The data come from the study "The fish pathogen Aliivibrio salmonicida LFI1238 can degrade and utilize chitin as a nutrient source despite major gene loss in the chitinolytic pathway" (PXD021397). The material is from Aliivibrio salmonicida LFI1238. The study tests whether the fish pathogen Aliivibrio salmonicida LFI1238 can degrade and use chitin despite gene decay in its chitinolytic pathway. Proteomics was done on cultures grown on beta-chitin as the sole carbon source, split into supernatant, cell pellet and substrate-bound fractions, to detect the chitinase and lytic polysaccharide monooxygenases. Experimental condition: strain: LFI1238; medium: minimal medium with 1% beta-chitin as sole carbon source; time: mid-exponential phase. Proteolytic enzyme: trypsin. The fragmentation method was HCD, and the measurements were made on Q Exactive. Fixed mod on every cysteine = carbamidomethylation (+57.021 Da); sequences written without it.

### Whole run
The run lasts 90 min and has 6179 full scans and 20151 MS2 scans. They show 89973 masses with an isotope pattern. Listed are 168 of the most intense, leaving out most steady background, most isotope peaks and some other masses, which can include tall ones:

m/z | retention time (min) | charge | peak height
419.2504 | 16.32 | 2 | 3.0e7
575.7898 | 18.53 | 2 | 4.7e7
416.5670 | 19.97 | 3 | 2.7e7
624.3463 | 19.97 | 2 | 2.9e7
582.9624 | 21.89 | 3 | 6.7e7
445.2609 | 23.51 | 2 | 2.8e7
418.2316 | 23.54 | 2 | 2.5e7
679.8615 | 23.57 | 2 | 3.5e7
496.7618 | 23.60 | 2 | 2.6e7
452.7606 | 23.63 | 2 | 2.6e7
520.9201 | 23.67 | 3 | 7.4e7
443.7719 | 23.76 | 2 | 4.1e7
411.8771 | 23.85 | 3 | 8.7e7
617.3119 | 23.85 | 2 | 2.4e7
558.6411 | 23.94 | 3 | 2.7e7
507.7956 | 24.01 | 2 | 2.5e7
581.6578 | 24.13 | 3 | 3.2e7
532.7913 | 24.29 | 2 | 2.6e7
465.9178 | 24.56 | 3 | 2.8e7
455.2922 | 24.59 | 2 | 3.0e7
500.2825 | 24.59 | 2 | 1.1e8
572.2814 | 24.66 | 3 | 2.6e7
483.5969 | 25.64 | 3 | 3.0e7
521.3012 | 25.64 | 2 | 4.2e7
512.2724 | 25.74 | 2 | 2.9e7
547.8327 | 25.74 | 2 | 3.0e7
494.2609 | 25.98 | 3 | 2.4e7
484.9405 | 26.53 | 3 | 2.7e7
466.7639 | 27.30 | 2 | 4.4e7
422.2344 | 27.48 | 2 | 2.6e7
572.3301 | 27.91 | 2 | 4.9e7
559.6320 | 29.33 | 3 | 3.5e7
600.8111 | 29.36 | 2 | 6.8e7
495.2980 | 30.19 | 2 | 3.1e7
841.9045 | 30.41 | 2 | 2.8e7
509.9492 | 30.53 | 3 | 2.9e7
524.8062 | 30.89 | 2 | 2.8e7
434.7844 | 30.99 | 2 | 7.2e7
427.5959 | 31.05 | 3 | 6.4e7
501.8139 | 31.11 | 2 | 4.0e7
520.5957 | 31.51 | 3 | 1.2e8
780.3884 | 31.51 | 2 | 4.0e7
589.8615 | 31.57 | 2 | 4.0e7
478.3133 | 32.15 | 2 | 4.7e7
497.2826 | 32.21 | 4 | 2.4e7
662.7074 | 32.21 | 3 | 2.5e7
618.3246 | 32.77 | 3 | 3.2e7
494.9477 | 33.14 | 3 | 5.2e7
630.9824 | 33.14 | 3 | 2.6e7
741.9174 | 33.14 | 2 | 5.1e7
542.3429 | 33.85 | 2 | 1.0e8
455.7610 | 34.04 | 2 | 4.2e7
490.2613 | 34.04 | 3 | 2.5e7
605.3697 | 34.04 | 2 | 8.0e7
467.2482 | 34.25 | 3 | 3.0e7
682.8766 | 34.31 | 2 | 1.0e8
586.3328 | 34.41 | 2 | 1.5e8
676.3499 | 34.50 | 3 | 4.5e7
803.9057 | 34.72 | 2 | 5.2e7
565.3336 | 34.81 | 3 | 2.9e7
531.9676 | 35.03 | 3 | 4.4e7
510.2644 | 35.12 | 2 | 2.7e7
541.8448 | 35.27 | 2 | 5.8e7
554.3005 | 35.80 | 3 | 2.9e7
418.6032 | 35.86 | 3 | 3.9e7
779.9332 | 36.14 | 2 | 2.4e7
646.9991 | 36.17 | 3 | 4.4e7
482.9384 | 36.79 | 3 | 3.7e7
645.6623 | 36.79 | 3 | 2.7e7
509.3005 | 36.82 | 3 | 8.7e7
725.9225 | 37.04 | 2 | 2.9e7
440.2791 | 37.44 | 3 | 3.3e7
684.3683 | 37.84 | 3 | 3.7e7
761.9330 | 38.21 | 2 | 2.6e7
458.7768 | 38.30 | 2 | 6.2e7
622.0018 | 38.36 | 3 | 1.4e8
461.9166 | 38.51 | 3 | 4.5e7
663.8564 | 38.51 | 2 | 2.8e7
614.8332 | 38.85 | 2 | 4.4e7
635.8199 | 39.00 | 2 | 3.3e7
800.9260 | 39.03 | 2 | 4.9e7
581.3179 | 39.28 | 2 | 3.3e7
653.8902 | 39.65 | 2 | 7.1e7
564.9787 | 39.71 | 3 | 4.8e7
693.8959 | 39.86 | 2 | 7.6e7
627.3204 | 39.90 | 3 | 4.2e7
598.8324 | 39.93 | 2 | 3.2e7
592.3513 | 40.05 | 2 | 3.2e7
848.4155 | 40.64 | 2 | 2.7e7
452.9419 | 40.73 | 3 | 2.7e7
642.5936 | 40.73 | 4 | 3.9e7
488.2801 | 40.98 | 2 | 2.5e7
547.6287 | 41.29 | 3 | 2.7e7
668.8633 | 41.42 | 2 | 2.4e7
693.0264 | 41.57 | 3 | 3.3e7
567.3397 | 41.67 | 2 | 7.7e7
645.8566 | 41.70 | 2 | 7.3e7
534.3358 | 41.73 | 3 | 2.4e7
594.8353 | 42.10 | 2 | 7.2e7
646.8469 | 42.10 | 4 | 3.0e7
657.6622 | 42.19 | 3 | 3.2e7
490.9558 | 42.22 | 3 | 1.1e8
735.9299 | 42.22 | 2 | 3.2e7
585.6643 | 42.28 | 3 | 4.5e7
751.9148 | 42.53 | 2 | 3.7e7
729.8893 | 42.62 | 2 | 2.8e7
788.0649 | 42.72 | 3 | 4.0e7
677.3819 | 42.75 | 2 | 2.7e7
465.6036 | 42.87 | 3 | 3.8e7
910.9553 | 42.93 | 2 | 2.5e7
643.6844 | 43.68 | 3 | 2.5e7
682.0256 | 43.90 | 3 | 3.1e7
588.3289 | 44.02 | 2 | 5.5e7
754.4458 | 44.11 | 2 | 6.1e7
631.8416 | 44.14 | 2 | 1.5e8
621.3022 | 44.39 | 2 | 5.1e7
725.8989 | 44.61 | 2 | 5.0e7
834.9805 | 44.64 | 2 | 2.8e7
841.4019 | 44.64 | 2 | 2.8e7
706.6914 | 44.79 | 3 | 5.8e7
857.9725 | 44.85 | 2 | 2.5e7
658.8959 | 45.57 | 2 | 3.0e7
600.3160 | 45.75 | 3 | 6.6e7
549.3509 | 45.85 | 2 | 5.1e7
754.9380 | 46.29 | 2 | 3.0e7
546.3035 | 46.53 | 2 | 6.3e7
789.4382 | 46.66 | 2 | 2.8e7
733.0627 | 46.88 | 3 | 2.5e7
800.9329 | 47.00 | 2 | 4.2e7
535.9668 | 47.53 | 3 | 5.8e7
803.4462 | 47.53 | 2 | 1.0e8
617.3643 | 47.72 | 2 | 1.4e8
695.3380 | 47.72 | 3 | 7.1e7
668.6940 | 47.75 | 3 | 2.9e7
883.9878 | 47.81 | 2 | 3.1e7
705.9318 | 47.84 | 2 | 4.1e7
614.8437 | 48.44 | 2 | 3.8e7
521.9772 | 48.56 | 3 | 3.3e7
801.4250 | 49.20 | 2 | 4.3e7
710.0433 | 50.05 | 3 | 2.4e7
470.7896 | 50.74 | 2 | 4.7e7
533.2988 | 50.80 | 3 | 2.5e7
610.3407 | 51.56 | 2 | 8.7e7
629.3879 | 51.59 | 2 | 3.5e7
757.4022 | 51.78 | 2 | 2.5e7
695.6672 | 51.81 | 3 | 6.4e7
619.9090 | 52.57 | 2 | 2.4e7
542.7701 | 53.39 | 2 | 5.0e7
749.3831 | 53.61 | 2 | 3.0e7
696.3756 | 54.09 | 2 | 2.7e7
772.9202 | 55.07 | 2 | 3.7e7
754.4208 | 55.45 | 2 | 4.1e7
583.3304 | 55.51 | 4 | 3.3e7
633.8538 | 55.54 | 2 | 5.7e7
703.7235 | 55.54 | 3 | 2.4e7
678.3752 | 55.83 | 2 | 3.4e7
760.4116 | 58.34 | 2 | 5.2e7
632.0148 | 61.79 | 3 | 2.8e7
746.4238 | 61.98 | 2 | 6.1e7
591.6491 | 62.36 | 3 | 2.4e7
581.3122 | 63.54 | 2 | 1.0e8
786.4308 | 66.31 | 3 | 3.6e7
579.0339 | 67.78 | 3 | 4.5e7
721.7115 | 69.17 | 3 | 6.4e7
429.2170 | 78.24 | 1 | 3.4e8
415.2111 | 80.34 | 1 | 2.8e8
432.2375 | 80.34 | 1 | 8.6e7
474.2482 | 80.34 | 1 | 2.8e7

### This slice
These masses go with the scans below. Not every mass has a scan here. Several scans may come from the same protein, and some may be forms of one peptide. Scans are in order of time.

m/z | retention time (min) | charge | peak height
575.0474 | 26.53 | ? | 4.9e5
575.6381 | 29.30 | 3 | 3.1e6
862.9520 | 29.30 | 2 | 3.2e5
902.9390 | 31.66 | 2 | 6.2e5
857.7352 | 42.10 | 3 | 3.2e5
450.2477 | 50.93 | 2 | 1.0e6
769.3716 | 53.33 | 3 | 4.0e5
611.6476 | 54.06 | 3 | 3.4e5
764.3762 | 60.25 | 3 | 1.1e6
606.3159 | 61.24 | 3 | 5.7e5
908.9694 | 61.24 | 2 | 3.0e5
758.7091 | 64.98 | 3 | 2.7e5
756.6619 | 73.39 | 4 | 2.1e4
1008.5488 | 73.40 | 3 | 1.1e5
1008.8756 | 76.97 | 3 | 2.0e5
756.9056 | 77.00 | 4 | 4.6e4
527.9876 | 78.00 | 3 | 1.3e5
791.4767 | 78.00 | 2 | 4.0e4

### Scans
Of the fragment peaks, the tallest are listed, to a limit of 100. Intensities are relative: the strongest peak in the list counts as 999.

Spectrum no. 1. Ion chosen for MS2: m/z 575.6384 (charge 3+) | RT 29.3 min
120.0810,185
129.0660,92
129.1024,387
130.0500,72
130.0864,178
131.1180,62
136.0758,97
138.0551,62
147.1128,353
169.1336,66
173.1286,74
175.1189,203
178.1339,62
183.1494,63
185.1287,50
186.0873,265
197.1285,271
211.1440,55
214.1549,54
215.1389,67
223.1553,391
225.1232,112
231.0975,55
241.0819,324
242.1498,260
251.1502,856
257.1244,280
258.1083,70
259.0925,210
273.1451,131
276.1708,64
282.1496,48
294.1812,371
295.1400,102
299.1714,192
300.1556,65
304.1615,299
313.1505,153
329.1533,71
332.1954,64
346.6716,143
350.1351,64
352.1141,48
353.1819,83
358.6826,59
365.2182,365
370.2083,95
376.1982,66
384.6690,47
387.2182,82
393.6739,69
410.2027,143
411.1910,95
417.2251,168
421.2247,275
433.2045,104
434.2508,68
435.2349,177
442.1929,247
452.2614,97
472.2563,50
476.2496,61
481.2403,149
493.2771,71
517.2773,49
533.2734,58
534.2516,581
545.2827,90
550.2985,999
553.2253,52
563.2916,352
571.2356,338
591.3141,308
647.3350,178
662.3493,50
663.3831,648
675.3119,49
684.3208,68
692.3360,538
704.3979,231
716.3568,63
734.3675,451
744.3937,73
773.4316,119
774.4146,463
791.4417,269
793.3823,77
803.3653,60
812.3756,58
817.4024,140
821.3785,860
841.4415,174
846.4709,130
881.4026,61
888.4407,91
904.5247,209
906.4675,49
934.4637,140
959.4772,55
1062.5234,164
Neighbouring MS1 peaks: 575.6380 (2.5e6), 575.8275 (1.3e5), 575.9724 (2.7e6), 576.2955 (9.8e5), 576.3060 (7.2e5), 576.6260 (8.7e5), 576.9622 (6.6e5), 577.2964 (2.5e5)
Best match: HLPSQEELQLGQAFK
Conf.: 0.99
Protein: Thioredoxin (VSAL_I0804, B6EHI9)
Fragment matches:
- 147.1128: y1 +K
- 294.1812: y2 +F
- 365.2182: y3 +A
- 493.2771: y4 +Q
- 550.2985: y5 +G
- 663.3831: y6 +L
- 332.1954: y6 2+
- 791.4417: y7 +Q
- 904.5247: y8 +L
- 251.1502: b2 +HL
- 435.2349: b4 +PS
- 563.2916: b5 +Q
- 282.1496: b5 2+
- 692.3360: b6 +E
- 346.6716: b6 2+
- 821.3785: b7 +E
- 411.1910: b7 2+
- 934.4637: b8 +L
- 1062.5234: b9 +Q
- 129.1024: y1-H2O
- 130.0864: y1-NH3
- 276.1708: y2-H2O
- 476.2496: y4-NH3
- 533.2734: y5-NH3
- 774.4146: y7-NH3
- 417.2251: b4-H2O
- 545.2827: b5-H2O
- 273.1451: b5-H2O 2+
- 675.3119: b6-NH3
- 803.3653: b7-H2O
- 223.1553: a2
- 793.3823: a7
- 906.4675: a8
- 183.1494: internal-LP-CO
- 186.0873: internal-GQ
- 211.1440: internal-LP
- 214.1549: internal-LQ-CO
- 231.0975: internal-EE-CO
- 241.0819: internal-EE-H2O
- 242.1498: internal-LQ
- 257.1244: internal-GQA
- 258.1083: internal-QE
- 259.0925: internal-EE
- 295.1400: internal-PSQ-H2O
- 299.1714: internal-QLG
- 313.1505: internal-PSQ
- 370.2083: internal-LGQA
- 442.1929: internal-PSQE
- 571.2356: internal-PSQEE
- 684.3208: internal-PSQEEL
- 120.0810: imm(F)
Likely interfering peptide: KYDAIIAAM[Oxidation]SITEER [z=3] - y1 175.1189, y2 304.1615, y3 433.2045, y4 534.2516, b5 591.3141, y5 647.3350, b6 704.3979, y6 734.3675, b8 846.4709, y7 881.4026

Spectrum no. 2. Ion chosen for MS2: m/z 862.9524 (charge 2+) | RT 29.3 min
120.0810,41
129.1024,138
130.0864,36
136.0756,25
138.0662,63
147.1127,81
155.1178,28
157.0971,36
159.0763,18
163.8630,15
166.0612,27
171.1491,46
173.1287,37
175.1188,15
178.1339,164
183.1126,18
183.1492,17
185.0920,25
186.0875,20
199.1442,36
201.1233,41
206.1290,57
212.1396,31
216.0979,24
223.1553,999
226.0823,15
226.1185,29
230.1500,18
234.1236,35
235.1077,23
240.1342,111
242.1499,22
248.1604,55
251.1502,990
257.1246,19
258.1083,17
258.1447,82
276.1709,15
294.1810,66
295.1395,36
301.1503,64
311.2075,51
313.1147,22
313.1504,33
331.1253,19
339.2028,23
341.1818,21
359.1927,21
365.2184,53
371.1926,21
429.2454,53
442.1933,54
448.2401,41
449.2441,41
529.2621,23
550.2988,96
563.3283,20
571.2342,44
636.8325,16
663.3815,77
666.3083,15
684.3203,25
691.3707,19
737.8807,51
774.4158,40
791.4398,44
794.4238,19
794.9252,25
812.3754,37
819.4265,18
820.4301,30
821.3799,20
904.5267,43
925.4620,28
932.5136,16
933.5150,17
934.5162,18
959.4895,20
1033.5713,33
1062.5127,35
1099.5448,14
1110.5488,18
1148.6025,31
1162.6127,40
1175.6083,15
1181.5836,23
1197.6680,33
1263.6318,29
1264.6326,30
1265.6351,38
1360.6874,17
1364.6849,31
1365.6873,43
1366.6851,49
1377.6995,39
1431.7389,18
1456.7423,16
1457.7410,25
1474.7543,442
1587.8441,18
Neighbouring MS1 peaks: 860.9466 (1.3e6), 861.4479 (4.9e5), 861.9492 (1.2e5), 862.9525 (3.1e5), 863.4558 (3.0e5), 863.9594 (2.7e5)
The same neutral mass as scan 1, in a different charge state and at about the same time. The peaks in common include that scan's b9, y1, y2, y3, y5, y6, y7 and y8.
Best match: HLPSQEELQLGQAFK
Conf.: 0.99
Protein: Thioredoxin (VSAL_I0804, B6EHI9)
Fragment matches:
- 147.1127: y1 +K
- 294.1810: y2 +F
- 365.2184: y3 +A
- 550.2988: y5 +GQ
- 663.3815: y6 +L
- 791.4398: y7 +Q
- 904.5267: y8 +L
- 1033.5713: y9 +E
- 1162.6127: y10 +E
- 1377.6995: y12 +SQ
- 1474.7543: y13 +P
- 737.8807: y13 2+
- 1587.8441: y14 +L
- 794.4238: y14 2+
- 251.1502: b2 +HL
- 821.3799: b7
- 1062.5127: b9 +LQ
- 1175.6083: b10 +L
- 1360.6874: b12 +GQ
- 129.1024: y1-H2O
- 130.0864: y1-NH3
- 276.1709: y2-H2O
- 774.4158: y7-NH3
- 636.8325: y11-H2O 2+
- 1456.7423: y13-H2O
- 1457.7410: y13-NH3
- 223.1553: a2
- 157.0971: internal-PS-CO
- 185.0920: internal-PS
- 186.0875: internal-GQ
- 216.0979: internal-SQ
- 242.1499: internal-LQ
- 257.1246: internal-GQA
- 258.1083: internal-QE
- 295.1395: internal-PSQ-H2O
- 313.1504: internal-PSQ
- 371.1926: internal-ELQ
- 442.1933: internal-PSQE
- 571.2342: internal-PSQEE
- 684.3203: internal-PSQEEL
- 120.0810: imm(F)
- 794.9252: y14 2+ 13C

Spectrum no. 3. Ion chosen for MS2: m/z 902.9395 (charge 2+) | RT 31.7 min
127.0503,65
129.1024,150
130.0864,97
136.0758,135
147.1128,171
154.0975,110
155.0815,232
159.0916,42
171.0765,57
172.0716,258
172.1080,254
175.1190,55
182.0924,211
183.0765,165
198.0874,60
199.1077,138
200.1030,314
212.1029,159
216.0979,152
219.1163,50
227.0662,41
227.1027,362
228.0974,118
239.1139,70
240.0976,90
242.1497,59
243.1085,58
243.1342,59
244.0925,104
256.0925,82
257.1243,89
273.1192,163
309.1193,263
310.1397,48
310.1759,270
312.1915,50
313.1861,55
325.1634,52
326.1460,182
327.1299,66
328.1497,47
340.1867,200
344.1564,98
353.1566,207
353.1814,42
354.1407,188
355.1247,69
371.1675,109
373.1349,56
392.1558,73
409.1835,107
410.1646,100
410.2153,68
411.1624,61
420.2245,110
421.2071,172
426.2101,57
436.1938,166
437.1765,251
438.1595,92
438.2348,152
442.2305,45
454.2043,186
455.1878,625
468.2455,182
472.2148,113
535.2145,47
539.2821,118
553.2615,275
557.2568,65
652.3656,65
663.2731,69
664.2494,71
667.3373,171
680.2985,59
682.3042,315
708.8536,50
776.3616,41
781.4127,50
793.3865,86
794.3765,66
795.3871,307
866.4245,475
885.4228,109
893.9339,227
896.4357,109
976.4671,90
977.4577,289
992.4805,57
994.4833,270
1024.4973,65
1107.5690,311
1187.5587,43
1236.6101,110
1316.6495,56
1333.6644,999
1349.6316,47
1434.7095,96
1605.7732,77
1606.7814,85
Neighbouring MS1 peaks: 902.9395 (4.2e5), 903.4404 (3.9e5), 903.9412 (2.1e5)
Best match: QAGNTPEIQALEDQYK
Conf.: 0.99
Protein: Thioredoxin (VSAL_I0804, B6EHI9)
Fragment matches:
- 147.1128: y1 +K
- 310.1759: y2 +Y
- 438.2348: y3 +Q
- 553.2615: y4 +D
- 682.3042: y5 +E
- 795.3871: y6 +L
- 866.4245: y7 +A
- 994.4833: y8 +Q
- 1107.5690: y9 +I
- 1236.6101: y10 +E
- 1333.6644: y11 +P
- 667.3373: y11 2+
- 1434.7095: y12 +T
- 1605.7732: y14 +GN
- 200.1030: b2 +QA
- 257.1243: b3 +G
- 371.1675: b4 +N
- 472.2148: b5 +T
- 129.1024: y1-H2O
- 130.0864: y1-NH3
- 420.2245: y3-H2O
- 421.2071: y3-NH3
- 976.4671: y8-H2O
- 977.4577: y8-NH3
- 708.8536: y12-H2O 2+
- 182.0924: b2-H2O
- 183.0765: b2-NH3
- 239.1139: b3-H2O
- 240.0976: b3-NH3
- 353.1566: b4-H2O
- 354.1407: b4-NH3
- 454.2043: b5-H2O
- 455.1878: b5-NH3
- 680.2985: b7-H2O
- 793.3865: b8-H2O
- 992.4805: b10-H2O
- 1349.6316: b13-H2O
- 172.1080: a2
- 893.9339: precursor-H2O 2+
- 172.0716: internal-GN
- 198.0874: internal-NT-H2O
- 199.1077: internal-TP
- 216.0979: internal-NT
- 227.1027: internal-PE
- 242.1497: internal-IQ
- 243.1085: internal-AGN
- 243.1342: internal-EI
- 244.0925: internal-DQ
- 273.1192: internal-GNT
- 310.1397: internal-TPE-H2O
- 313.1861: internal-IQA
- 328.1497: internal-TPE
- 340.1867: internal-PEI
- 344.1564: internal-AGNT
- 355.1247: internal-EDQ-H2O
- 373.1349: internal-EDQ
- 442.2305: internal-EIQA
- 468.2455: internal-PEIQ
- 539.2821: internal-PEIQA
- 652.3656: internal-PEIQAL
- 136.0758: imm(Y)
- 1606.7814: y14 13C

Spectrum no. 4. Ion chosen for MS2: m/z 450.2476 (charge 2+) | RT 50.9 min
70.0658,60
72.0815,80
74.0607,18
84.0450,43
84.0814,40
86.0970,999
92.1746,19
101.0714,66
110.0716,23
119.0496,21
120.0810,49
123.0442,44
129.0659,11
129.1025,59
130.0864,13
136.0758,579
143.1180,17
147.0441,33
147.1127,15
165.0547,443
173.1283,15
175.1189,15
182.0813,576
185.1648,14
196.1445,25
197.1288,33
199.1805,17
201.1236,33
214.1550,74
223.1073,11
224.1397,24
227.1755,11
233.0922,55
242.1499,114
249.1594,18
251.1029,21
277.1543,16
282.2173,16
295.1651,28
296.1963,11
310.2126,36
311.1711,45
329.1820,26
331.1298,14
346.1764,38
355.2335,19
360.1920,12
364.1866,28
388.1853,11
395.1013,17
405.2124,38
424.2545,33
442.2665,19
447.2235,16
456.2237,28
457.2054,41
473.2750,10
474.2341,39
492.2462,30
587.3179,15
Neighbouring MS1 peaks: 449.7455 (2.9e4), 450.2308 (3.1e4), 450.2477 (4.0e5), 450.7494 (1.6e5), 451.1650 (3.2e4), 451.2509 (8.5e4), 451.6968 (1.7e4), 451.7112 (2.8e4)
Best match: QLYSLLY
Conf.: 0.98
Protein: Thioredoxin (VSAL_I0804, B6EHI9)
Fragment matches:
- 182.0813: y1 +Y
- 295.1651: y2 +L
- 242.1499: b2 +QL
- 405.2124: b3 +Y
- 492.2462: b4 +S
- 277.1543: y2-H2O
- 224.1397: b2-H2O
- 388.1853: b3-NH3
- 474.2341: b4-H2O
- 587.3179: b5-H2O
- 101.0714: a1
- 214.1550: a2
- 173.1283: internal-SL-CO
- 199.1805: internal-LL-CO
- 201.1236: internal-SL
- 223.1073: internal-YS-CO
- 227.1755: internal-LL
- 233.0922: internal-YS-H2O
- 251.1029: internal-YS
- 346.1764: internal-LYS-H2O
- 364.1866: internal-LYS
- 84.0450: imm(Q-NH3)
- 86.0970: imm(L/I)
- 136.0758: imm(Y)

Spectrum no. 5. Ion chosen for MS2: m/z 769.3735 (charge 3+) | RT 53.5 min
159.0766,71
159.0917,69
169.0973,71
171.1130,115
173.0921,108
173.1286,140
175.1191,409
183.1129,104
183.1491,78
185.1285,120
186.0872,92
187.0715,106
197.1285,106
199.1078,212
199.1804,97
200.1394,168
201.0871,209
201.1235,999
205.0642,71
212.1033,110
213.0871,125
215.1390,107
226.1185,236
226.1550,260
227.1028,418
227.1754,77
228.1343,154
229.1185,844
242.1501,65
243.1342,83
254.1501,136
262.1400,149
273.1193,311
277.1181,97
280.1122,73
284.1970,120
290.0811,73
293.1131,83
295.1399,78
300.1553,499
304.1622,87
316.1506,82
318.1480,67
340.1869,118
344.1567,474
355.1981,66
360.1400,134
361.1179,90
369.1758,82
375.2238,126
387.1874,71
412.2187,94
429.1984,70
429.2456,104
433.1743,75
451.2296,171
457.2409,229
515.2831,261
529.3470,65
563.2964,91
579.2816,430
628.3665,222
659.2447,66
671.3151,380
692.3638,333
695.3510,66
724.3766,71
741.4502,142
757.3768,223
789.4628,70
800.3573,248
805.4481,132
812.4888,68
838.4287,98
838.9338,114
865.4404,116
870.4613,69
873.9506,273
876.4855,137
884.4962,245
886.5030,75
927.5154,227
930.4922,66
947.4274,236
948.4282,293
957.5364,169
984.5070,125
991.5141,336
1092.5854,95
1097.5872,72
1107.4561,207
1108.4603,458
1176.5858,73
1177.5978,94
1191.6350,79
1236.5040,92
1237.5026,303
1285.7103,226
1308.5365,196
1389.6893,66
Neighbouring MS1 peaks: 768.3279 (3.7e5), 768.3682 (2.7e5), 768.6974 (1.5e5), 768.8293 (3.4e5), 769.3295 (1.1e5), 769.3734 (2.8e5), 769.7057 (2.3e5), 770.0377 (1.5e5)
Best match: SGQAIDGM[Oxidation]GGPQSIDAILGM[Oxidation]LDK
Conf.: 0.99
Protein: Thioredoxin (VSAL_I0804, B6EHI9)
Fragment matches:
- 262.1400: y2 +DK
- 375.2238: y3 +L
- 579.2816: y5 +GM[Oxidation]
- 692.3638: y6 +L
- 805.4481: y7 +I
- 876.4855: y8 +A
- 991.5141: y9 +D
- 1191.6350: y11 +SI
- 273.1193: b3 +SGQ
- 344.1567: b4 +A
- 457.2409: b5 +I
- 515.2831: y5-CH4SO
- 628.3665: y6-CH4SO
- 741.4502: y7-CH4SO
- 812.4888: y8-CH4SO
- 927.5154: y9-CH4SO
- 757.3768: y15-NH3 2+
- 429.2456: a5

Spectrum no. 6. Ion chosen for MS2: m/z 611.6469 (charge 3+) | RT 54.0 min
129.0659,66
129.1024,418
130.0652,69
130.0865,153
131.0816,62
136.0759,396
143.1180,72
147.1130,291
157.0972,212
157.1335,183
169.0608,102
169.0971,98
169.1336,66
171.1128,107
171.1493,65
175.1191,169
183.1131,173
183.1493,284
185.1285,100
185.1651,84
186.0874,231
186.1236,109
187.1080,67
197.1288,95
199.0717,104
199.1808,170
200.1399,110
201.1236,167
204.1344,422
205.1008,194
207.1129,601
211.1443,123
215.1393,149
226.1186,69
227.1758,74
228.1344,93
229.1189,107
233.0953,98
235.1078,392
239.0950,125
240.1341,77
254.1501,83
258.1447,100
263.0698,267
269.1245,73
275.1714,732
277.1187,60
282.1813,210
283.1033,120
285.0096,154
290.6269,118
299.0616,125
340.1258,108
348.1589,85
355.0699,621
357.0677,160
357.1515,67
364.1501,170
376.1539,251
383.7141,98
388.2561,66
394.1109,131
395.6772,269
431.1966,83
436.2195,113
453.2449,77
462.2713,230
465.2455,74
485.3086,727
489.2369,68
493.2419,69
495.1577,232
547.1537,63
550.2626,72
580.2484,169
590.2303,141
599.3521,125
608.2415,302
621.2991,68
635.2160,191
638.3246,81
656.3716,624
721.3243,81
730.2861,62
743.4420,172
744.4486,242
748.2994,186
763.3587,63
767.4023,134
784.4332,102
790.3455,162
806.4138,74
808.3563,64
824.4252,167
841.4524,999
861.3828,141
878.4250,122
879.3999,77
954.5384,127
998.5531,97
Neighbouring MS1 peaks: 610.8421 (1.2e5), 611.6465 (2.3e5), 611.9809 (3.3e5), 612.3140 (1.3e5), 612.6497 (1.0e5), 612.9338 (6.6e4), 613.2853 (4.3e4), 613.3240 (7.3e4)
Best match: TMM[Oxidation]DILSALGQGNPIAGK
Conf.: 0.95
Protein: Thioredoxin (VSAL_I0804, B6EHI9)
Fragment matches:
- 147.1130: y1 +K
- 204.1344: y2 +G
- 275.1714: y3 +A
- 388.2561: y4 +I
- 485.3086: y5 +P
- 599.3521: y6 +N
- 656.3716: y7 +G
- 784.4332: y8 +Q
- 841.4524: y9 +G
- 954.5384: y10 +L
- 233.0953: b2 +TM
- 495.1577: b4 +M[Oxidation]D
- 608.2415: b5 +I
- 721.3243: b6 +L
- 808.3563: b7 +S
- 879.3999: b8 +A
- 129.1024: y1-H2O
- 130.0865: y1-NH3
- 186.1236: y2-H2O
- 187.1080: y2-NH3
- 258.1447: y3-NH3
- 767.4023: y8-NH3
- 824.4252: y9-NH3
- 590.2303: b5-H2O
- 790.3455: b7-H2O
- 861.3828: b8-H2O
- 205.1008: a2
- 580.2484: a5
- 269.1245: internal-GNP
- 282.1813: internal-PIA
- 357.1515: internal-GQGN
- 376.1539: internal-M[Oxidation]DI
- 394.1109: internal-MM[Oxidation]D
- 489.2369: internal-M[Oxidation]DIL

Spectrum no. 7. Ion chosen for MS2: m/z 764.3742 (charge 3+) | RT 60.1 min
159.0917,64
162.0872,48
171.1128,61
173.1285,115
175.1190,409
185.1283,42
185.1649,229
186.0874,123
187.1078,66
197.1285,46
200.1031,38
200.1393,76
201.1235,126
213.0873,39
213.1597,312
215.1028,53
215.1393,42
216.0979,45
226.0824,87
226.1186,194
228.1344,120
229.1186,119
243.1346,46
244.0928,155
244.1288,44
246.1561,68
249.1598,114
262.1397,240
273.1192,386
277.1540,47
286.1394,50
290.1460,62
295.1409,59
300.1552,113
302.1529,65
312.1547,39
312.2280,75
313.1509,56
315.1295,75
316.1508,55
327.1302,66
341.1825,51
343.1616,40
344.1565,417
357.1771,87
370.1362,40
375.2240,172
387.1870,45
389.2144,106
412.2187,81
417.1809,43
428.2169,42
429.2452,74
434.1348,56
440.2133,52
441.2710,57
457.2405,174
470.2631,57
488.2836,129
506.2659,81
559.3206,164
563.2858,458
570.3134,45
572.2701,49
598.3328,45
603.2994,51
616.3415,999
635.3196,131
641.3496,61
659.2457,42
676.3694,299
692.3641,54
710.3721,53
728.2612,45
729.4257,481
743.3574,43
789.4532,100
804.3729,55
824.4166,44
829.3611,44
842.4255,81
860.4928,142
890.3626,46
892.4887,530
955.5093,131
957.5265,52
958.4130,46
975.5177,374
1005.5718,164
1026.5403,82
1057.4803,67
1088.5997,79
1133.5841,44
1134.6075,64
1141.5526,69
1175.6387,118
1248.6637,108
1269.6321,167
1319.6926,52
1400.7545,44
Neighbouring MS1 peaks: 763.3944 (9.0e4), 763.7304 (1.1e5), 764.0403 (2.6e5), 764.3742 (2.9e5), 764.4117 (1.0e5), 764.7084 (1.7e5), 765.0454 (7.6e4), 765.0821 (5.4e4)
Best match: SGQAIDGM[Oxidation]GGPQSIDAILGMLDK picked at isotope +1
Conf.: 0.99
Protein: Thioredoxin (VSAL_I0804, B6EHI9)
Fragment matches:
- 262.1397: y2 +DK
- 375.2240: y3 +L
- 506.2659: y4 +M
- 563.2858: y5 +G
- 676.3694: y6 +L
- 789.4532: y7 +I
- 860.4928: y8 +A
- 975.5177: y9 +D
- 1088.5997: y10 +I
- 1175.6387: y11 +S
- 1400.7545: y13 +PQ
- 273.1192: b3 +SGQ
- 344.1565: b4 +A
- 457.2405: b5 +I
- 572.2701: b6 +D
- 890.3626: b10
- 244.1288: y2-H2O
- 692.3641: y13-NH3 2+
- 327.1302: b4-NH3
- 440.2133: b5-NH3
- 429.2452: a5
- 286.1394: internal-IDG
- 295.1409: internal-PQS-H2O
- 300.1552: internal-AID
- 302.1529: internal-LGM
- 313.1509: internal-PQS
- 316.1508: internal-SID
- 357.1771: internal-AIDG
- 387.1870: internal-SIDA
- 417.1809: internal-GMLD
- 428.2169: internal-QAID

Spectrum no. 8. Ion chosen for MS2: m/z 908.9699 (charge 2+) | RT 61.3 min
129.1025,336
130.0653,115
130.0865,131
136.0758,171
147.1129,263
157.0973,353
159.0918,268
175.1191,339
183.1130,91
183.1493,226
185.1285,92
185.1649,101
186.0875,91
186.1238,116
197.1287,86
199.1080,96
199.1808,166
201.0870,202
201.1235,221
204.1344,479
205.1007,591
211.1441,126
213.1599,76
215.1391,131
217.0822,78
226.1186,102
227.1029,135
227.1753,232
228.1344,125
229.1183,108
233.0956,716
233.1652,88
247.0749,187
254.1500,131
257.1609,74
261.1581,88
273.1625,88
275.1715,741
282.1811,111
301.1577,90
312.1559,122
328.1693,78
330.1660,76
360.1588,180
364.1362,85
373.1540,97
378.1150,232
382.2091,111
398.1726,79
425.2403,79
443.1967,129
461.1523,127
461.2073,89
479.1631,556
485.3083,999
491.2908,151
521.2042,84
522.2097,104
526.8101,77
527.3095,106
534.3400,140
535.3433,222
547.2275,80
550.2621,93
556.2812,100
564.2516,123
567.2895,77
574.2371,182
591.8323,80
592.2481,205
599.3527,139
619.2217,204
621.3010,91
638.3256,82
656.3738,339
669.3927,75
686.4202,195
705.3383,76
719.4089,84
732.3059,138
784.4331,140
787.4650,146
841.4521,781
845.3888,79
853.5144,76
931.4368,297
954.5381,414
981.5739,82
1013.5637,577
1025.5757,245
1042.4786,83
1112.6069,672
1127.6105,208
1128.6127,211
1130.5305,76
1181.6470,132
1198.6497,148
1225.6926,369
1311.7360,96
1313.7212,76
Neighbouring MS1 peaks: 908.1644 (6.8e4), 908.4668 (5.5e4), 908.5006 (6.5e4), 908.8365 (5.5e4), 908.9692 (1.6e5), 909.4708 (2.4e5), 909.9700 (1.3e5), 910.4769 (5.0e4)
Against scan 6, this peptide measures about 15.99 Da lighter. Shared peaks include that scan's y2, y3, y5, y6, y7, y8, y9 and y10. Moved by the same mass: scan 6's b4 to 479.1631, b5 to 592.2481, b6 to 705.3383.
Best match: TMMDILSALGQGNPIAGK
Conf.: 0.99
Protein: Thioredoxin (VSAL_I0804, B6EHI9)
Fragment matches:
- 147.1129: y1 +K
- 204.1344: y2 +G
- 275.1715: y3 +A
- 485.3083: y5 +PI
- 599.3527: y6 +N
- 656.3738: y7 +G
- 784.4331: y8 +Q
- 841.4521: y9 +G
- 954.5381: y10 +L
- 1025.5757: y11 +A
- 1112.6069: y12 +S
- 1225.6926: y13 +L
- 233.0956: b2 +TM
- 364.1362: b3 +M
- 479.1631: b4 +D
- 592.2481: b5 +I
- 705.3383: b6 +L
- 129.1025: y1-H2O
- 130.0865: y1-NH3
- 186.1238: y2-H2O
- 257.1609: y3-H2O
- 461.1523: b4-H2O
- 574.2371: b5-H2O
- 845.3888: b8-H2O
- 205.1007: a2
- 564.2516: a5
- 183.1130: internal-LS-H2O
- 183.1493: internal-PI-CO
- 185.1285: internal-AL
- 186.0875: internal-GQ
- 199.1808: internal-IL-CO
- 201.1235: internal-LS
- 211.1441: internal-PI
- 227.1753: internal-IL
- 229.1183: internal-DI
- 247.0749: internal-MD
- 282.1811: internal-PIA
- 360.1588: internal-MDI
- 378.1150: internal-MMD
- 382.2091: internal-GNPI

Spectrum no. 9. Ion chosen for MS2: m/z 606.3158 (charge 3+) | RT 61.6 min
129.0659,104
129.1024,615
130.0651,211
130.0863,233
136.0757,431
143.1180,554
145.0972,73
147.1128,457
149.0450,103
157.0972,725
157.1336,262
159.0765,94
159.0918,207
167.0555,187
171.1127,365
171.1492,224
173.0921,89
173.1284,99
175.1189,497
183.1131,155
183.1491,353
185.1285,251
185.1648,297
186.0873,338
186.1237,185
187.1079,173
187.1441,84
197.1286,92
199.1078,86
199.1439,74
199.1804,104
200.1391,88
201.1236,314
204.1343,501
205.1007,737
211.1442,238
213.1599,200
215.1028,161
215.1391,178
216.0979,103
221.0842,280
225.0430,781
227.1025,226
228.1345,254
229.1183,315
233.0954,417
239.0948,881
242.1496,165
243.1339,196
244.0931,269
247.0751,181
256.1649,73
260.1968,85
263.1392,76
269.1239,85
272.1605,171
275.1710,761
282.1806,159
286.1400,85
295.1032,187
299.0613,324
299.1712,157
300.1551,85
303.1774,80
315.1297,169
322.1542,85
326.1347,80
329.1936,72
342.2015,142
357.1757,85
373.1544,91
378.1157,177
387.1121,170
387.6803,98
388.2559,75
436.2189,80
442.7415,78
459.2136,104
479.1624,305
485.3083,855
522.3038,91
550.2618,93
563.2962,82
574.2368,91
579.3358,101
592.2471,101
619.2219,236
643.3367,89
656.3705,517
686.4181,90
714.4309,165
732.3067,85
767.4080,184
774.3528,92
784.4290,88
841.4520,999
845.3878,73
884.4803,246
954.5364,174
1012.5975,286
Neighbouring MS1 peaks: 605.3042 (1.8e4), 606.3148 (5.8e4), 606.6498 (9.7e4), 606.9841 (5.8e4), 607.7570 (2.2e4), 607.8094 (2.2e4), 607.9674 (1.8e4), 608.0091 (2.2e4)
The same neutral mass as scan 8, in a different charge state and at about the same time. Recurring here: scan 8's y1, y2, y3, y5, y7, y8, y9 and y10.
Best match: TMMDILSALGQGNPIAGK
Conf.: 0.99
Protein: Thioredoxin (VSAL_I0804, B6EHI9)
Fragment matches:
- 147.1128: y1 +K
- 204.1343: y2 +G
- 275.1710: y3 +A
- 388.2559: y4 +I
- 485.3083: y5 +P
- 656.3705: y7 +GN
- 784.4290: y8 +Q
- 841.4520: y9 +G
- 954.5364: y10 +L
- 233.0954: b2 +TM
- 479.1624: b4 +MD
- 592.2471: b5 +I
- 129.1024: y1-H2O
- 130.0863: y1-NH3
- 186.1237: y2-H2O
- 187.1079: y2-NH3
- 767.4080: y8-NH3
- 574.2368: b5-H2O
- 774.3528: b7-H2O
- 845.3878: b8-H2O
- 205.1007: a2
- 242.1496: internal-ALG
- 269.1239: internal-GNP
- 272.1605: internal-LSA
- 282.1806: internal-PIA
- 299.1712: internal-LGQ
- 342.2015: internal-DIL
- 378.1157: internal-MMD

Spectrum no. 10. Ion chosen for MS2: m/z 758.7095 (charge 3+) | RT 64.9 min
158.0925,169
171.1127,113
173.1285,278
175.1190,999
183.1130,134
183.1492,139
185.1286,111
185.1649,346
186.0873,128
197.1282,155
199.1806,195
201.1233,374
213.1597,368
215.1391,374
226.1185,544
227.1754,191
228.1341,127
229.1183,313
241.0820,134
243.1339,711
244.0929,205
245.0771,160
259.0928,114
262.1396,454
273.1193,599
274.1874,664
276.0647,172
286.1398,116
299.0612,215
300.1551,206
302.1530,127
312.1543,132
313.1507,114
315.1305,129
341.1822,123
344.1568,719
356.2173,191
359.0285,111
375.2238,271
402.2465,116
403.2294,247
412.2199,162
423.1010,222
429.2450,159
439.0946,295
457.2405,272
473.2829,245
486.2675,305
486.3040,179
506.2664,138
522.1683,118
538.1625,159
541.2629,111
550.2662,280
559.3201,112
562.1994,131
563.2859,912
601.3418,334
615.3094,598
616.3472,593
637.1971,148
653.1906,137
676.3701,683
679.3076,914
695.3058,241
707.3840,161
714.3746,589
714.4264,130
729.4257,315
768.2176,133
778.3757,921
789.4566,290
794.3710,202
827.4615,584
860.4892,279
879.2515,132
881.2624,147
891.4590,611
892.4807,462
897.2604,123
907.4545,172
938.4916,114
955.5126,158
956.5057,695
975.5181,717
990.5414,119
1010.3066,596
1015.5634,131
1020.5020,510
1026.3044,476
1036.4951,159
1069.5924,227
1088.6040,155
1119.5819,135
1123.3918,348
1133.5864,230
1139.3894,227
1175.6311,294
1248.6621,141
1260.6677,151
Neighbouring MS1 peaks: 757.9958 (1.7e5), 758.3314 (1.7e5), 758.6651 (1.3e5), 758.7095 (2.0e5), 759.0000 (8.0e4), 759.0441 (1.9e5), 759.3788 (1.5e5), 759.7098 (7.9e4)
Relative to scan 5, the neutral mass is about 31.99 Da lighter. The peaks in common include scan 5's b3, b4, b5, y2 and y3.
Best match: SGQAIDGMGGPQSIDAILGMLDK
Conf.: 0.99
Protein: Thioredoxin (VSAL_I0804, B6EHI9)
Fragment matches:
- 262.1396: y2 +DK
- 375.2238: y3 +L
- 506.2664: y4 +M
- 563.2859: y5 +G
- 676.3701: y6 +L
- 789.4566: y7 +I
- 860.4892: y8 +A
- 975.5181: y9 +D
- 1088.6040: y10 +I
- 1175.6311: y11 +S
- 273.1193: b3 +SGQ
- 344.1568: b4 +A
- 457.2405: b5 +I
- 429.2450: a5

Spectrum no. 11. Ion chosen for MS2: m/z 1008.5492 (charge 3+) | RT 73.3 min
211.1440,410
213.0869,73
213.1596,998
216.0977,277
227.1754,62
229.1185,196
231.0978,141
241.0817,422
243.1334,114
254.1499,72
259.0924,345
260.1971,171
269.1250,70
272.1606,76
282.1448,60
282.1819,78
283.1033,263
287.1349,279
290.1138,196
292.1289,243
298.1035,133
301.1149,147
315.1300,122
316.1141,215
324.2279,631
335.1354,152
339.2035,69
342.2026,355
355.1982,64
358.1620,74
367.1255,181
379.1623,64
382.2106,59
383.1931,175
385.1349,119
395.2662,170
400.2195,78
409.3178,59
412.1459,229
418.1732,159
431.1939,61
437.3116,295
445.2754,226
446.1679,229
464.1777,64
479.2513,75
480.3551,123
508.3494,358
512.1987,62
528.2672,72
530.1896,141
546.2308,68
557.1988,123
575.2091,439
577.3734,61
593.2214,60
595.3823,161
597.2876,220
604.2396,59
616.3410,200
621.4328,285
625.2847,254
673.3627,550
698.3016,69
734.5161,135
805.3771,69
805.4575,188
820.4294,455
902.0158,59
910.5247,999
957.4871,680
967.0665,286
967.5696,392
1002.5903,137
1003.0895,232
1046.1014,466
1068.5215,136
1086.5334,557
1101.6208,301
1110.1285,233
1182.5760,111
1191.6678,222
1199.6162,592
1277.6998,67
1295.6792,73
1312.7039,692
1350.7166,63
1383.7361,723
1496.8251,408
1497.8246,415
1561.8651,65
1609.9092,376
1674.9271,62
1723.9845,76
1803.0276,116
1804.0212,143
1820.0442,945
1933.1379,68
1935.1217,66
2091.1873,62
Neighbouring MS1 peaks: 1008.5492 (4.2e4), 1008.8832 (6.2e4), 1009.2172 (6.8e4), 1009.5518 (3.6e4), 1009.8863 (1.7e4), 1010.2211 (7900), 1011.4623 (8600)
Best match: LVEEGNYQSALPILLALLEHFGGNGQIK
Conf.: 0.99
Protein: Thioredoxin (VSAL_I0804, B6EHI9)
Fragment matches:
- 260.1971: y2 +IK
- 445.2754: y4 +GQ
- 616.3410: y6 +GN
- 673.3627: y7 +G
- 820.4294: y8 +F
- 957.4871: y9 +H
- 479.2513: y9 2+
- 1086.5334: y10 +E
- 1199.6162: y11 +L
- 1312.7039: y12 +L
- 1383.7361: y13 +A
- 1496.8251: y14 +L
- 1609.9092: y15 +L
- 805.4575: y15 2+
- 1820.0442: y17 +PI
- 910.5247: y17 2+
- 1933.1379: y18 +L
- 967.0665: y18 2+
- 1002.5903: y19 2+ +A
- 2091.1873: y20 +S
- 1046.1014: y20 2+
- 1110.1285: y21 2+ +Q
- 1191.6678: y22 2+ +Y
- 213.1596: b2 +LV
- 342.2026: b3 +E
- 528.2672: b5 +EG
- 805.3771: b7 +NY
- 1068.5215: y10-H2O
- 1295.6792: y12-NH3
- 1803.0276: y17-NH3
- 902.0158: y17-NH3 2+
- 1101.6208: y21-NH3 2+
- 625.2847: b6-NH3
- 211.1440: internal-LP
- 216.0977: internal-QS
- 227.1754: internal-IL
- 229.1185: internal-VE
- 231.0978: internal-EE-CO
- 241.0817: internal-EE-H2O
- 243.1334: internal-LE
- 254.1499: internal-SAL-H2O
- 259.0924: internal-EE
- 269.1250: internal-QSA-H2O
- 272.1606: internal-SAL
- 282.1819: internal-ALP
- 283.1033: internal-EGN-H2O
- 287.1349: internal-QSA
- 292.1289: internal-YQ
- 298.1035: internal-EEG-H2O
- 301.1149: internal-EGN
- 316.1141: internal-EEG
- 324.2279: internal-LPI
- 335.1354: internal-GNY
- 358.1620: internal-VEE
- 379.1623: internal-YQS
- 395.2662: internal-ALPI
- 400.2195: internal-QSAL
- 437.3116: internal-LPIL
- 464.1777: internal-EGNY
- 508.3494: internal-PILLA
- 621.4328: internal-PILLAL
- 967.5696: y18 2+ 13C
- 1003.0895: y19 2+ 13C
- 1497.8246: y14 13C
- 1804.0212: y17-NH3 13C

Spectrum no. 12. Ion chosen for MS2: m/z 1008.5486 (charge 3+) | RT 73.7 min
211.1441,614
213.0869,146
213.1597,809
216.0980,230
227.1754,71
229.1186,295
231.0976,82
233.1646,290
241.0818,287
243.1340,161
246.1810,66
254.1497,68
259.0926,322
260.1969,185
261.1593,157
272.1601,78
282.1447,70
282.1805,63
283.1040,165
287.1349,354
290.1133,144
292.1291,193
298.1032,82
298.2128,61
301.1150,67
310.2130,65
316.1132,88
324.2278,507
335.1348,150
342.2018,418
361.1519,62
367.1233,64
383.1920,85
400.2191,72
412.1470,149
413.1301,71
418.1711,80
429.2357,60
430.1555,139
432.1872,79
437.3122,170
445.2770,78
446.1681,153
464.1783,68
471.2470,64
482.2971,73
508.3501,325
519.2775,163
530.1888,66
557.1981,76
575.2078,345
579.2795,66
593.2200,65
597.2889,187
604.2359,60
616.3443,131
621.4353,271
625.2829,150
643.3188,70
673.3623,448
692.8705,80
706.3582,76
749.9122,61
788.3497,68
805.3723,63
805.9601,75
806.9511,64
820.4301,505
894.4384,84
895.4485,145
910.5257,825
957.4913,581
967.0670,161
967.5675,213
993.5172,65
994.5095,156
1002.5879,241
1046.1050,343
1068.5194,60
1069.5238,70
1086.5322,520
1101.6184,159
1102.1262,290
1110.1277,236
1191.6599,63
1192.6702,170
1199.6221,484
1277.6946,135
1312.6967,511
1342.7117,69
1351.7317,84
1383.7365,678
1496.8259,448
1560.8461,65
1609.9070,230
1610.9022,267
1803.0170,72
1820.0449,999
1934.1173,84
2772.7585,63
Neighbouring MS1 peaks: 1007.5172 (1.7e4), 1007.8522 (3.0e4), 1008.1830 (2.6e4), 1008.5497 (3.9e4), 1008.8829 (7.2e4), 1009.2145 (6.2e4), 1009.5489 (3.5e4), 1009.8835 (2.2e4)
The same precursor as scan 11 and at about the same time. Recurring here: scan 11's y15, y17, y17 2+, y18 2+, y19 2+, y20 2+, y21 2+ and y22 2+.
Best match: LVEEGNYQSALPILLALLEHFGGNGQIK
Conf.: 0.99
Protein: Thioredoxin (VSAL_I0804, B6EHI9)
Fragment matches:
- 260.1969: y2 +IK
- 445.2770: y4 +GQ
- 616.3443: y6 +GN
- 673.3623: y7 +G
- 820.4301: y8 +F
- 957.4913: y9 +H
- 1086.5322: y10 +E
- 1199.6221: y11 +L
- 1312.6967: y12 +L
- 1383.7365: y13 +A
- 1496.8259: y14 +L
- 1609.9070: y15 +L
- 1820.0449: y17 +PI
- 910.5257: y17 2+
- 967.0670: y18 2+ +L
- 1002.5879: y19 2+ +A
- 1046.1050: y20 2+ +S
- 1110.1277: y21 2+ +Q
- 1191.6599: y22 2+ +Y
- 213.1597: b2 +LV
- 342.2018: b3 +E
- 471.2470: b4 +E
- 805.3723: b7 +GNY
- 1068.5194: y10-H2O
- 1803.0170: y17-NH3
- 1101.6184: y21-NH3 2+
- 625.2829: b6-NH3
- 788.3497: b7-NH3
- 211.1441: internal-LP
- 216.0980: internal-QS
- 227.1754: internal-IL
- 229.1186: internal-VE
- 231.0976: internal-EE-CO
- 241.0818: internal-EE-H2O
- 243.1340: internal-LE
- 254.1497: internal-SAL-H2O
- 259.0926: internal-EE
- 272.1601: internal-SAL
- 282.1805: internal-ALP
- 283.1040: internal-EGN-H2O
- 287.1349: internal-QSA
- 292.1291: internal-YQ
- 298.1032: internal-EEG-H2O
- 298.2128: internal-LLA
- 301.1150: internal-EGN
- 316.1132: internal-EEG
- 324.2278: internal-LPI
- 335.1348: internal-GNY
- 400.2191: internal-QSAL
- 430.1555: internal-EEGN
- 437.3122: internal-LPIL
- 464.1783: internal-EGNY
- 508.3501: internal-PILLA
- 621.4353: internal-PILLAL
- 967.5675: y18 2+ 13C
- 1069.5238: y10-H2O 13C
- 1102.1262: y21-NH3 2+ 13C
- 1610.9022: y15 13C

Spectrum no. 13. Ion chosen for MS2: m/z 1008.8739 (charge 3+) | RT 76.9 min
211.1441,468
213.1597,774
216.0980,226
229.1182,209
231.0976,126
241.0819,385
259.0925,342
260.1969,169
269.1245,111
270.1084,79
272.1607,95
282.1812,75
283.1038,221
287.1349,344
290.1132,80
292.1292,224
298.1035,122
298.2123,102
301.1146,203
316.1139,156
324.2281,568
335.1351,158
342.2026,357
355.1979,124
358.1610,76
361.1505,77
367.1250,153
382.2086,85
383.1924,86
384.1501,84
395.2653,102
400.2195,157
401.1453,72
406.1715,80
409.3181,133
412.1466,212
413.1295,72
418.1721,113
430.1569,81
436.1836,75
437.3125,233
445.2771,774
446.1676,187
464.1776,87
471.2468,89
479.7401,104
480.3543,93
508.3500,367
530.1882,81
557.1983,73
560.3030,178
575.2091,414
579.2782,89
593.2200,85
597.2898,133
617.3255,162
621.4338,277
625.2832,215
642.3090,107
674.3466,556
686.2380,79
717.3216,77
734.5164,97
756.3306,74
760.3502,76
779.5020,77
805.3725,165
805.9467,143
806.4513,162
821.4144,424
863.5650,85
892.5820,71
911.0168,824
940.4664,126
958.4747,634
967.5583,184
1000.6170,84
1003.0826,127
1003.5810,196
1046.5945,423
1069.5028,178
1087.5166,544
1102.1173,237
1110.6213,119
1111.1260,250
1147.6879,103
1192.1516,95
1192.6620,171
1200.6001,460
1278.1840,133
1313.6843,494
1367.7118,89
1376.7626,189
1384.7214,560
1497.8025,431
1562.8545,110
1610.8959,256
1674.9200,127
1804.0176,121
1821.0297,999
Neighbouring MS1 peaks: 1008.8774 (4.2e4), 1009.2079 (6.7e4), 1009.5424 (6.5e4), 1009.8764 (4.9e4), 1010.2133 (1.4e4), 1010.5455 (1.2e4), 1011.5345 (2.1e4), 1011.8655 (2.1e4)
Against scan 11, the neutral mass is about 0.97 Da heavier. Recurring here: scan 11's b2, b3, b7, y2 and y4. Shifted by that mass, divided by the ion's charge: scan 11's y6 to 617.3255, y7 to 674.3466, y8 to 821.4144, y9 to 958.4747, y9 2+ to 479.7401.
Best match: LVEEGNYQSALPILLALLEHFGGN[Deamidated]GQIK
Conf.: 0.99
Protein: Thioredoxin (VSAL_I0804, B6EHI9)
Fragment matches:
- 260.1969: y2 +IK
- 445.2771: y4 +GQ
- 560.3030: y5 +N[Deamidated]
- 617.3255: y6 +G
- 674.3466: y7 +G
- 821.4144: y8 +F
- 958.4747: y9 +H
- 479.7401: y9 2+
- 1087.5166: y10 +E
- 1200.6001: y11 +L
- 1313.6843: y12 +L
- 1384.7214: y13 +A
- 1497.8025: y14 +L
- 1610.8959: y15 +L
- 805.9467: y15 2+
- 1821.0297: y17 +PI
- 911.0168: y17 2+
- 967.5583: y18 2+ +L
- 1003.0826: y19 2+ +A
- 1046.5945: y20 2+ +S
- 1110.6213: y21 2+ +Q
- 1192.1516: y22 2+ +Y
- 213.1597: b2 +LV
- 342.2026: b3 +E
- 471.2468: b4 +E
- 642.3090: b6 +GN
- 805.3725: b7 +Y
- 1069.5028: y10-H2O
- 1102.1173: y21-NH3 2+
- 625.2832: b6-NH3
- 211.1441: internal-LP
- 216.0980: internal-QS
- 229.1182: internal-VE
- 231.0976: internal-EE-CO
- 241.0819: internal-EE-H2O
- 259.0925: internal-EE
- 269.1245: internal-QSA-H2O
- 272.1607: internal-SAL
- 282.1812: internal-ALP
- 283.1038: internal-EGN-H2O
- 287.1349: internal-QSA
- 292.1292: internal-YQ
- 298.1035: internal-EEG-H2O
- 298.2123: internal-LLA
- 301.1146: internal-EGN
- 316.1139: internal-EEG
- 324.2281: internal-LPI
- 335.1351: internal-GNY
- 358.1610: internal-VEE
- 395.2653: internal-ALPI
- 400.2195: internal-QSAL
- 406.1715: internal-NYQ
- 430.1569: internal-EEGN
- 437.3125: internal-LPIL
- 464.1776: internal-EGNY
- 508.3500: internal-PILLA
- 621.4338: internal-PILLAL
- 806.4513: y15 2+ 13C
- 1003.5810: y19 2+ 13C
- 1111.1260: y21 2+ 13C
- 1192.6620: y22 2+ 13C

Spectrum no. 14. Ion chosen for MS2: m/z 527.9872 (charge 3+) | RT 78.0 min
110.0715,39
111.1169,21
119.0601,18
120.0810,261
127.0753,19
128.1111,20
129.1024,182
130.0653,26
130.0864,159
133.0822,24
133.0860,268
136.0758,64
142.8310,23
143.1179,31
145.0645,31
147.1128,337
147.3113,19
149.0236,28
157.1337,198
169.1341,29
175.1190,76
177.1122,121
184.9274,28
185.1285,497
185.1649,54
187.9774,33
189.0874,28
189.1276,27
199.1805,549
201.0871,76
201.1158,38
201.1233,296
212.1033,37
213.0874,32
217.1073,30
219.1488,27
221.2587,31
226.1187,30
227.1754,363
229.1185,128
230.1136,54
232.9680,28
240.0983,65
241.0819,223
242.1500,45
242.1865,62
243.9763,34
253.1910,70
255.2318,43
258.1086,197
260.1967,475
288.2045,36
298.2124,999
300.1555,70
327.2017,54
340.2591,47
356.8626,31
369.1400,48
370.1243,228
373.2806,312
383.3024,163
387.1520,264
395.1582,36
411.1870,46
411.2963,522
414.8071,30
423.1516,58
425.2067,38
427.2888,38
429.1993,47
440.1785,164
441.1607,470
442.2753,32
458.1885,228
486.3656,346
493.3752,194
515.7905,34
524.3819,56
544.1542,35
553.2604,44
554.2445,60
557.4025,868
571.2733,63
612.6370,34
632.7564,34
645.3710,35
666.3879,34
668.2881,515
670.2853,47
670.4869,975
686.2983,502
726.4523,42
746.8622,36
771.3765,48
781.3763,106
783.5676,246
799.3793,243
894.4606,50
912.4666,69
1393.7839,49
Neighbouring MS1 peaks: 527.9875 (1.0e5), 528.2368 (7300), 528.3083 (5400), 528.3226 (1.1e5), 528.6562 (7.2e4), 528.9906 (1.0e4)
Best match: QEEALDILIAILLK
Conf.: 0.99
Protein: Thioredoxin (VSAL_I0804, B6EHI9)
Fragment matches:
- 147.1128: y1 +K
- 260.1967: y2 +L
- 373.2806: y3 +L
- 486.3656: y4 +I
- 557.4025: y5 +A
- 670.4869: y6 +I
- 783.5676: y7 +L
- 258.1086: b2 +QE
- 387.1520: b3 +E
- 458.1885: b4 +A
- 571.2733: b5 +L
- 686.2983: b6 +D
- 799.3793: b7 +I
- 912.4666: b8 +L
- 129.1024: y1-H2O
- 130.0864: y1-NH3
- 242.1865: y2-H2O
- 240.0983: b2-H2O
- 241.0819: b2-NH3
- 369.1400: b3-H2O
- 370.1243: b3-NH3
- 440.1785: b4-H2O
- 441.1607: b4-NH3
- 553.2604: b5-H2O
- 554.2445: b5-NH3
- 668.2881: b6-H2O
- 781.3763: b7-H2O
- 894.4606: b8-H2O
- 230.1136: a2
- 157.1337: internal-AL-CO
- 185.1285: internal-AL
- 199.1805: internal-IL-CO
- 201.0871: internal-EA
- 201.1233: internal-LD-CO
- 227.1754: internal-IL
- 229.1185: internal-LD
- 298.2124: internal-LIA
- 300.1555: internal-ALD
- 340.2591: internal-ILI
- 411.2963: internal-ILIA
- 429.1993: internal-EALD

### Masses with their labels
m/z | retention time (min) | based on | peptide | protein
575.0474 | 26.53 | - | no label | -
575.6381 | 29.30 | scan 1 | HLPSQEELQLGQAFK | Thioredoxin (B6EHI9)
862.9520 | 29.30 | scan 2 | HLPSQEELQLGQAFK | Thioredoxin (B6EHI9)
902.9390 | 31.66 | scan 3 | QAGNTPEIQALEDQYK | Thioredoxin (B6EHI9)
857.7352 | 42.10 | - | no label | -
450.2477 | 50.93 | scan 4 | QLYSLLY | Thioredoxin (B6EHI9)
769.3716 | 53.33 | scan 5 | SGQAIDGM[Oxidation]GGPQSIDAILGM[Oxidation]LDK | Thioredoxin (B6EHI9)
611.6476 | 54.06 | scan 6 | TMM[Oxidation]DILSALGQGNPIAGK | Thioredoxin (B6EHI9)
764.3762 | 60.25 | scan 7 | SGQAIDGM[Oxidation]GGPQSIDAILGMLDK picked at isotope +1 | Thioredoxin (B6EHI9)
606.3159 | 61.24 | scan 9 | TMMDILSALGQGNPIAGK | Thioredoxin (B6EHI9)
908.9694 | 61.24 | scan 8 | TMMDILSALGQGNPIAGK | Thioredoxin (B6EHI9)
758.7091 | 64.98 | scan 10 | SGQAIDGMGGPQSIDAILGMLDK | Thioredoxin (B6EHI9)
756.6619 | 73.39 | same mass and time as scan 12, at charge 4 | LVEEGNYQSALPILLALLEHFGGNGQIK | Thioredoxin (B6EHI9)
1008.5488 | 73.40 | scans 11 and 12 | LVEEGNYQSALPILLALLEHFGGNGQIK | Thioredoxin (B6EHI9)
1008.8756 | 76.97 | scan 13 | LVEEGNYQSALPILLALLEHFGGN[Deamidated]GQIK | Thioredoxin (B6EHI9)
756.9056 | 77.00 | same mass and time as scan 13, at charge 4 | LVEEGNYQSALPILLALLEHFGGN[Deamidated]GQIK | Thioredoxin (B6EHI9)
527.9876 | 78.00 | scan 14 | QEEALDILIAILLK | Thioredoxin (B6EHI9)
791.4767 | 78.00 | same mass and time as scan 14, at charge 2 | QEEALDILIAILLK | Thioredoxin (B6EHI9)

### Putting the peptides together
- Scans 1, 2, 3, 4, 5, 6, 7, 8, 9, 10, 11, 12, 13 and 14: 7 peptides of Thioredoxin (VSAL_I0804, B6EHI9). These scans cover residues 86-151, 195-210, 232-245, 257-274 and 278-284 of its 284 residues.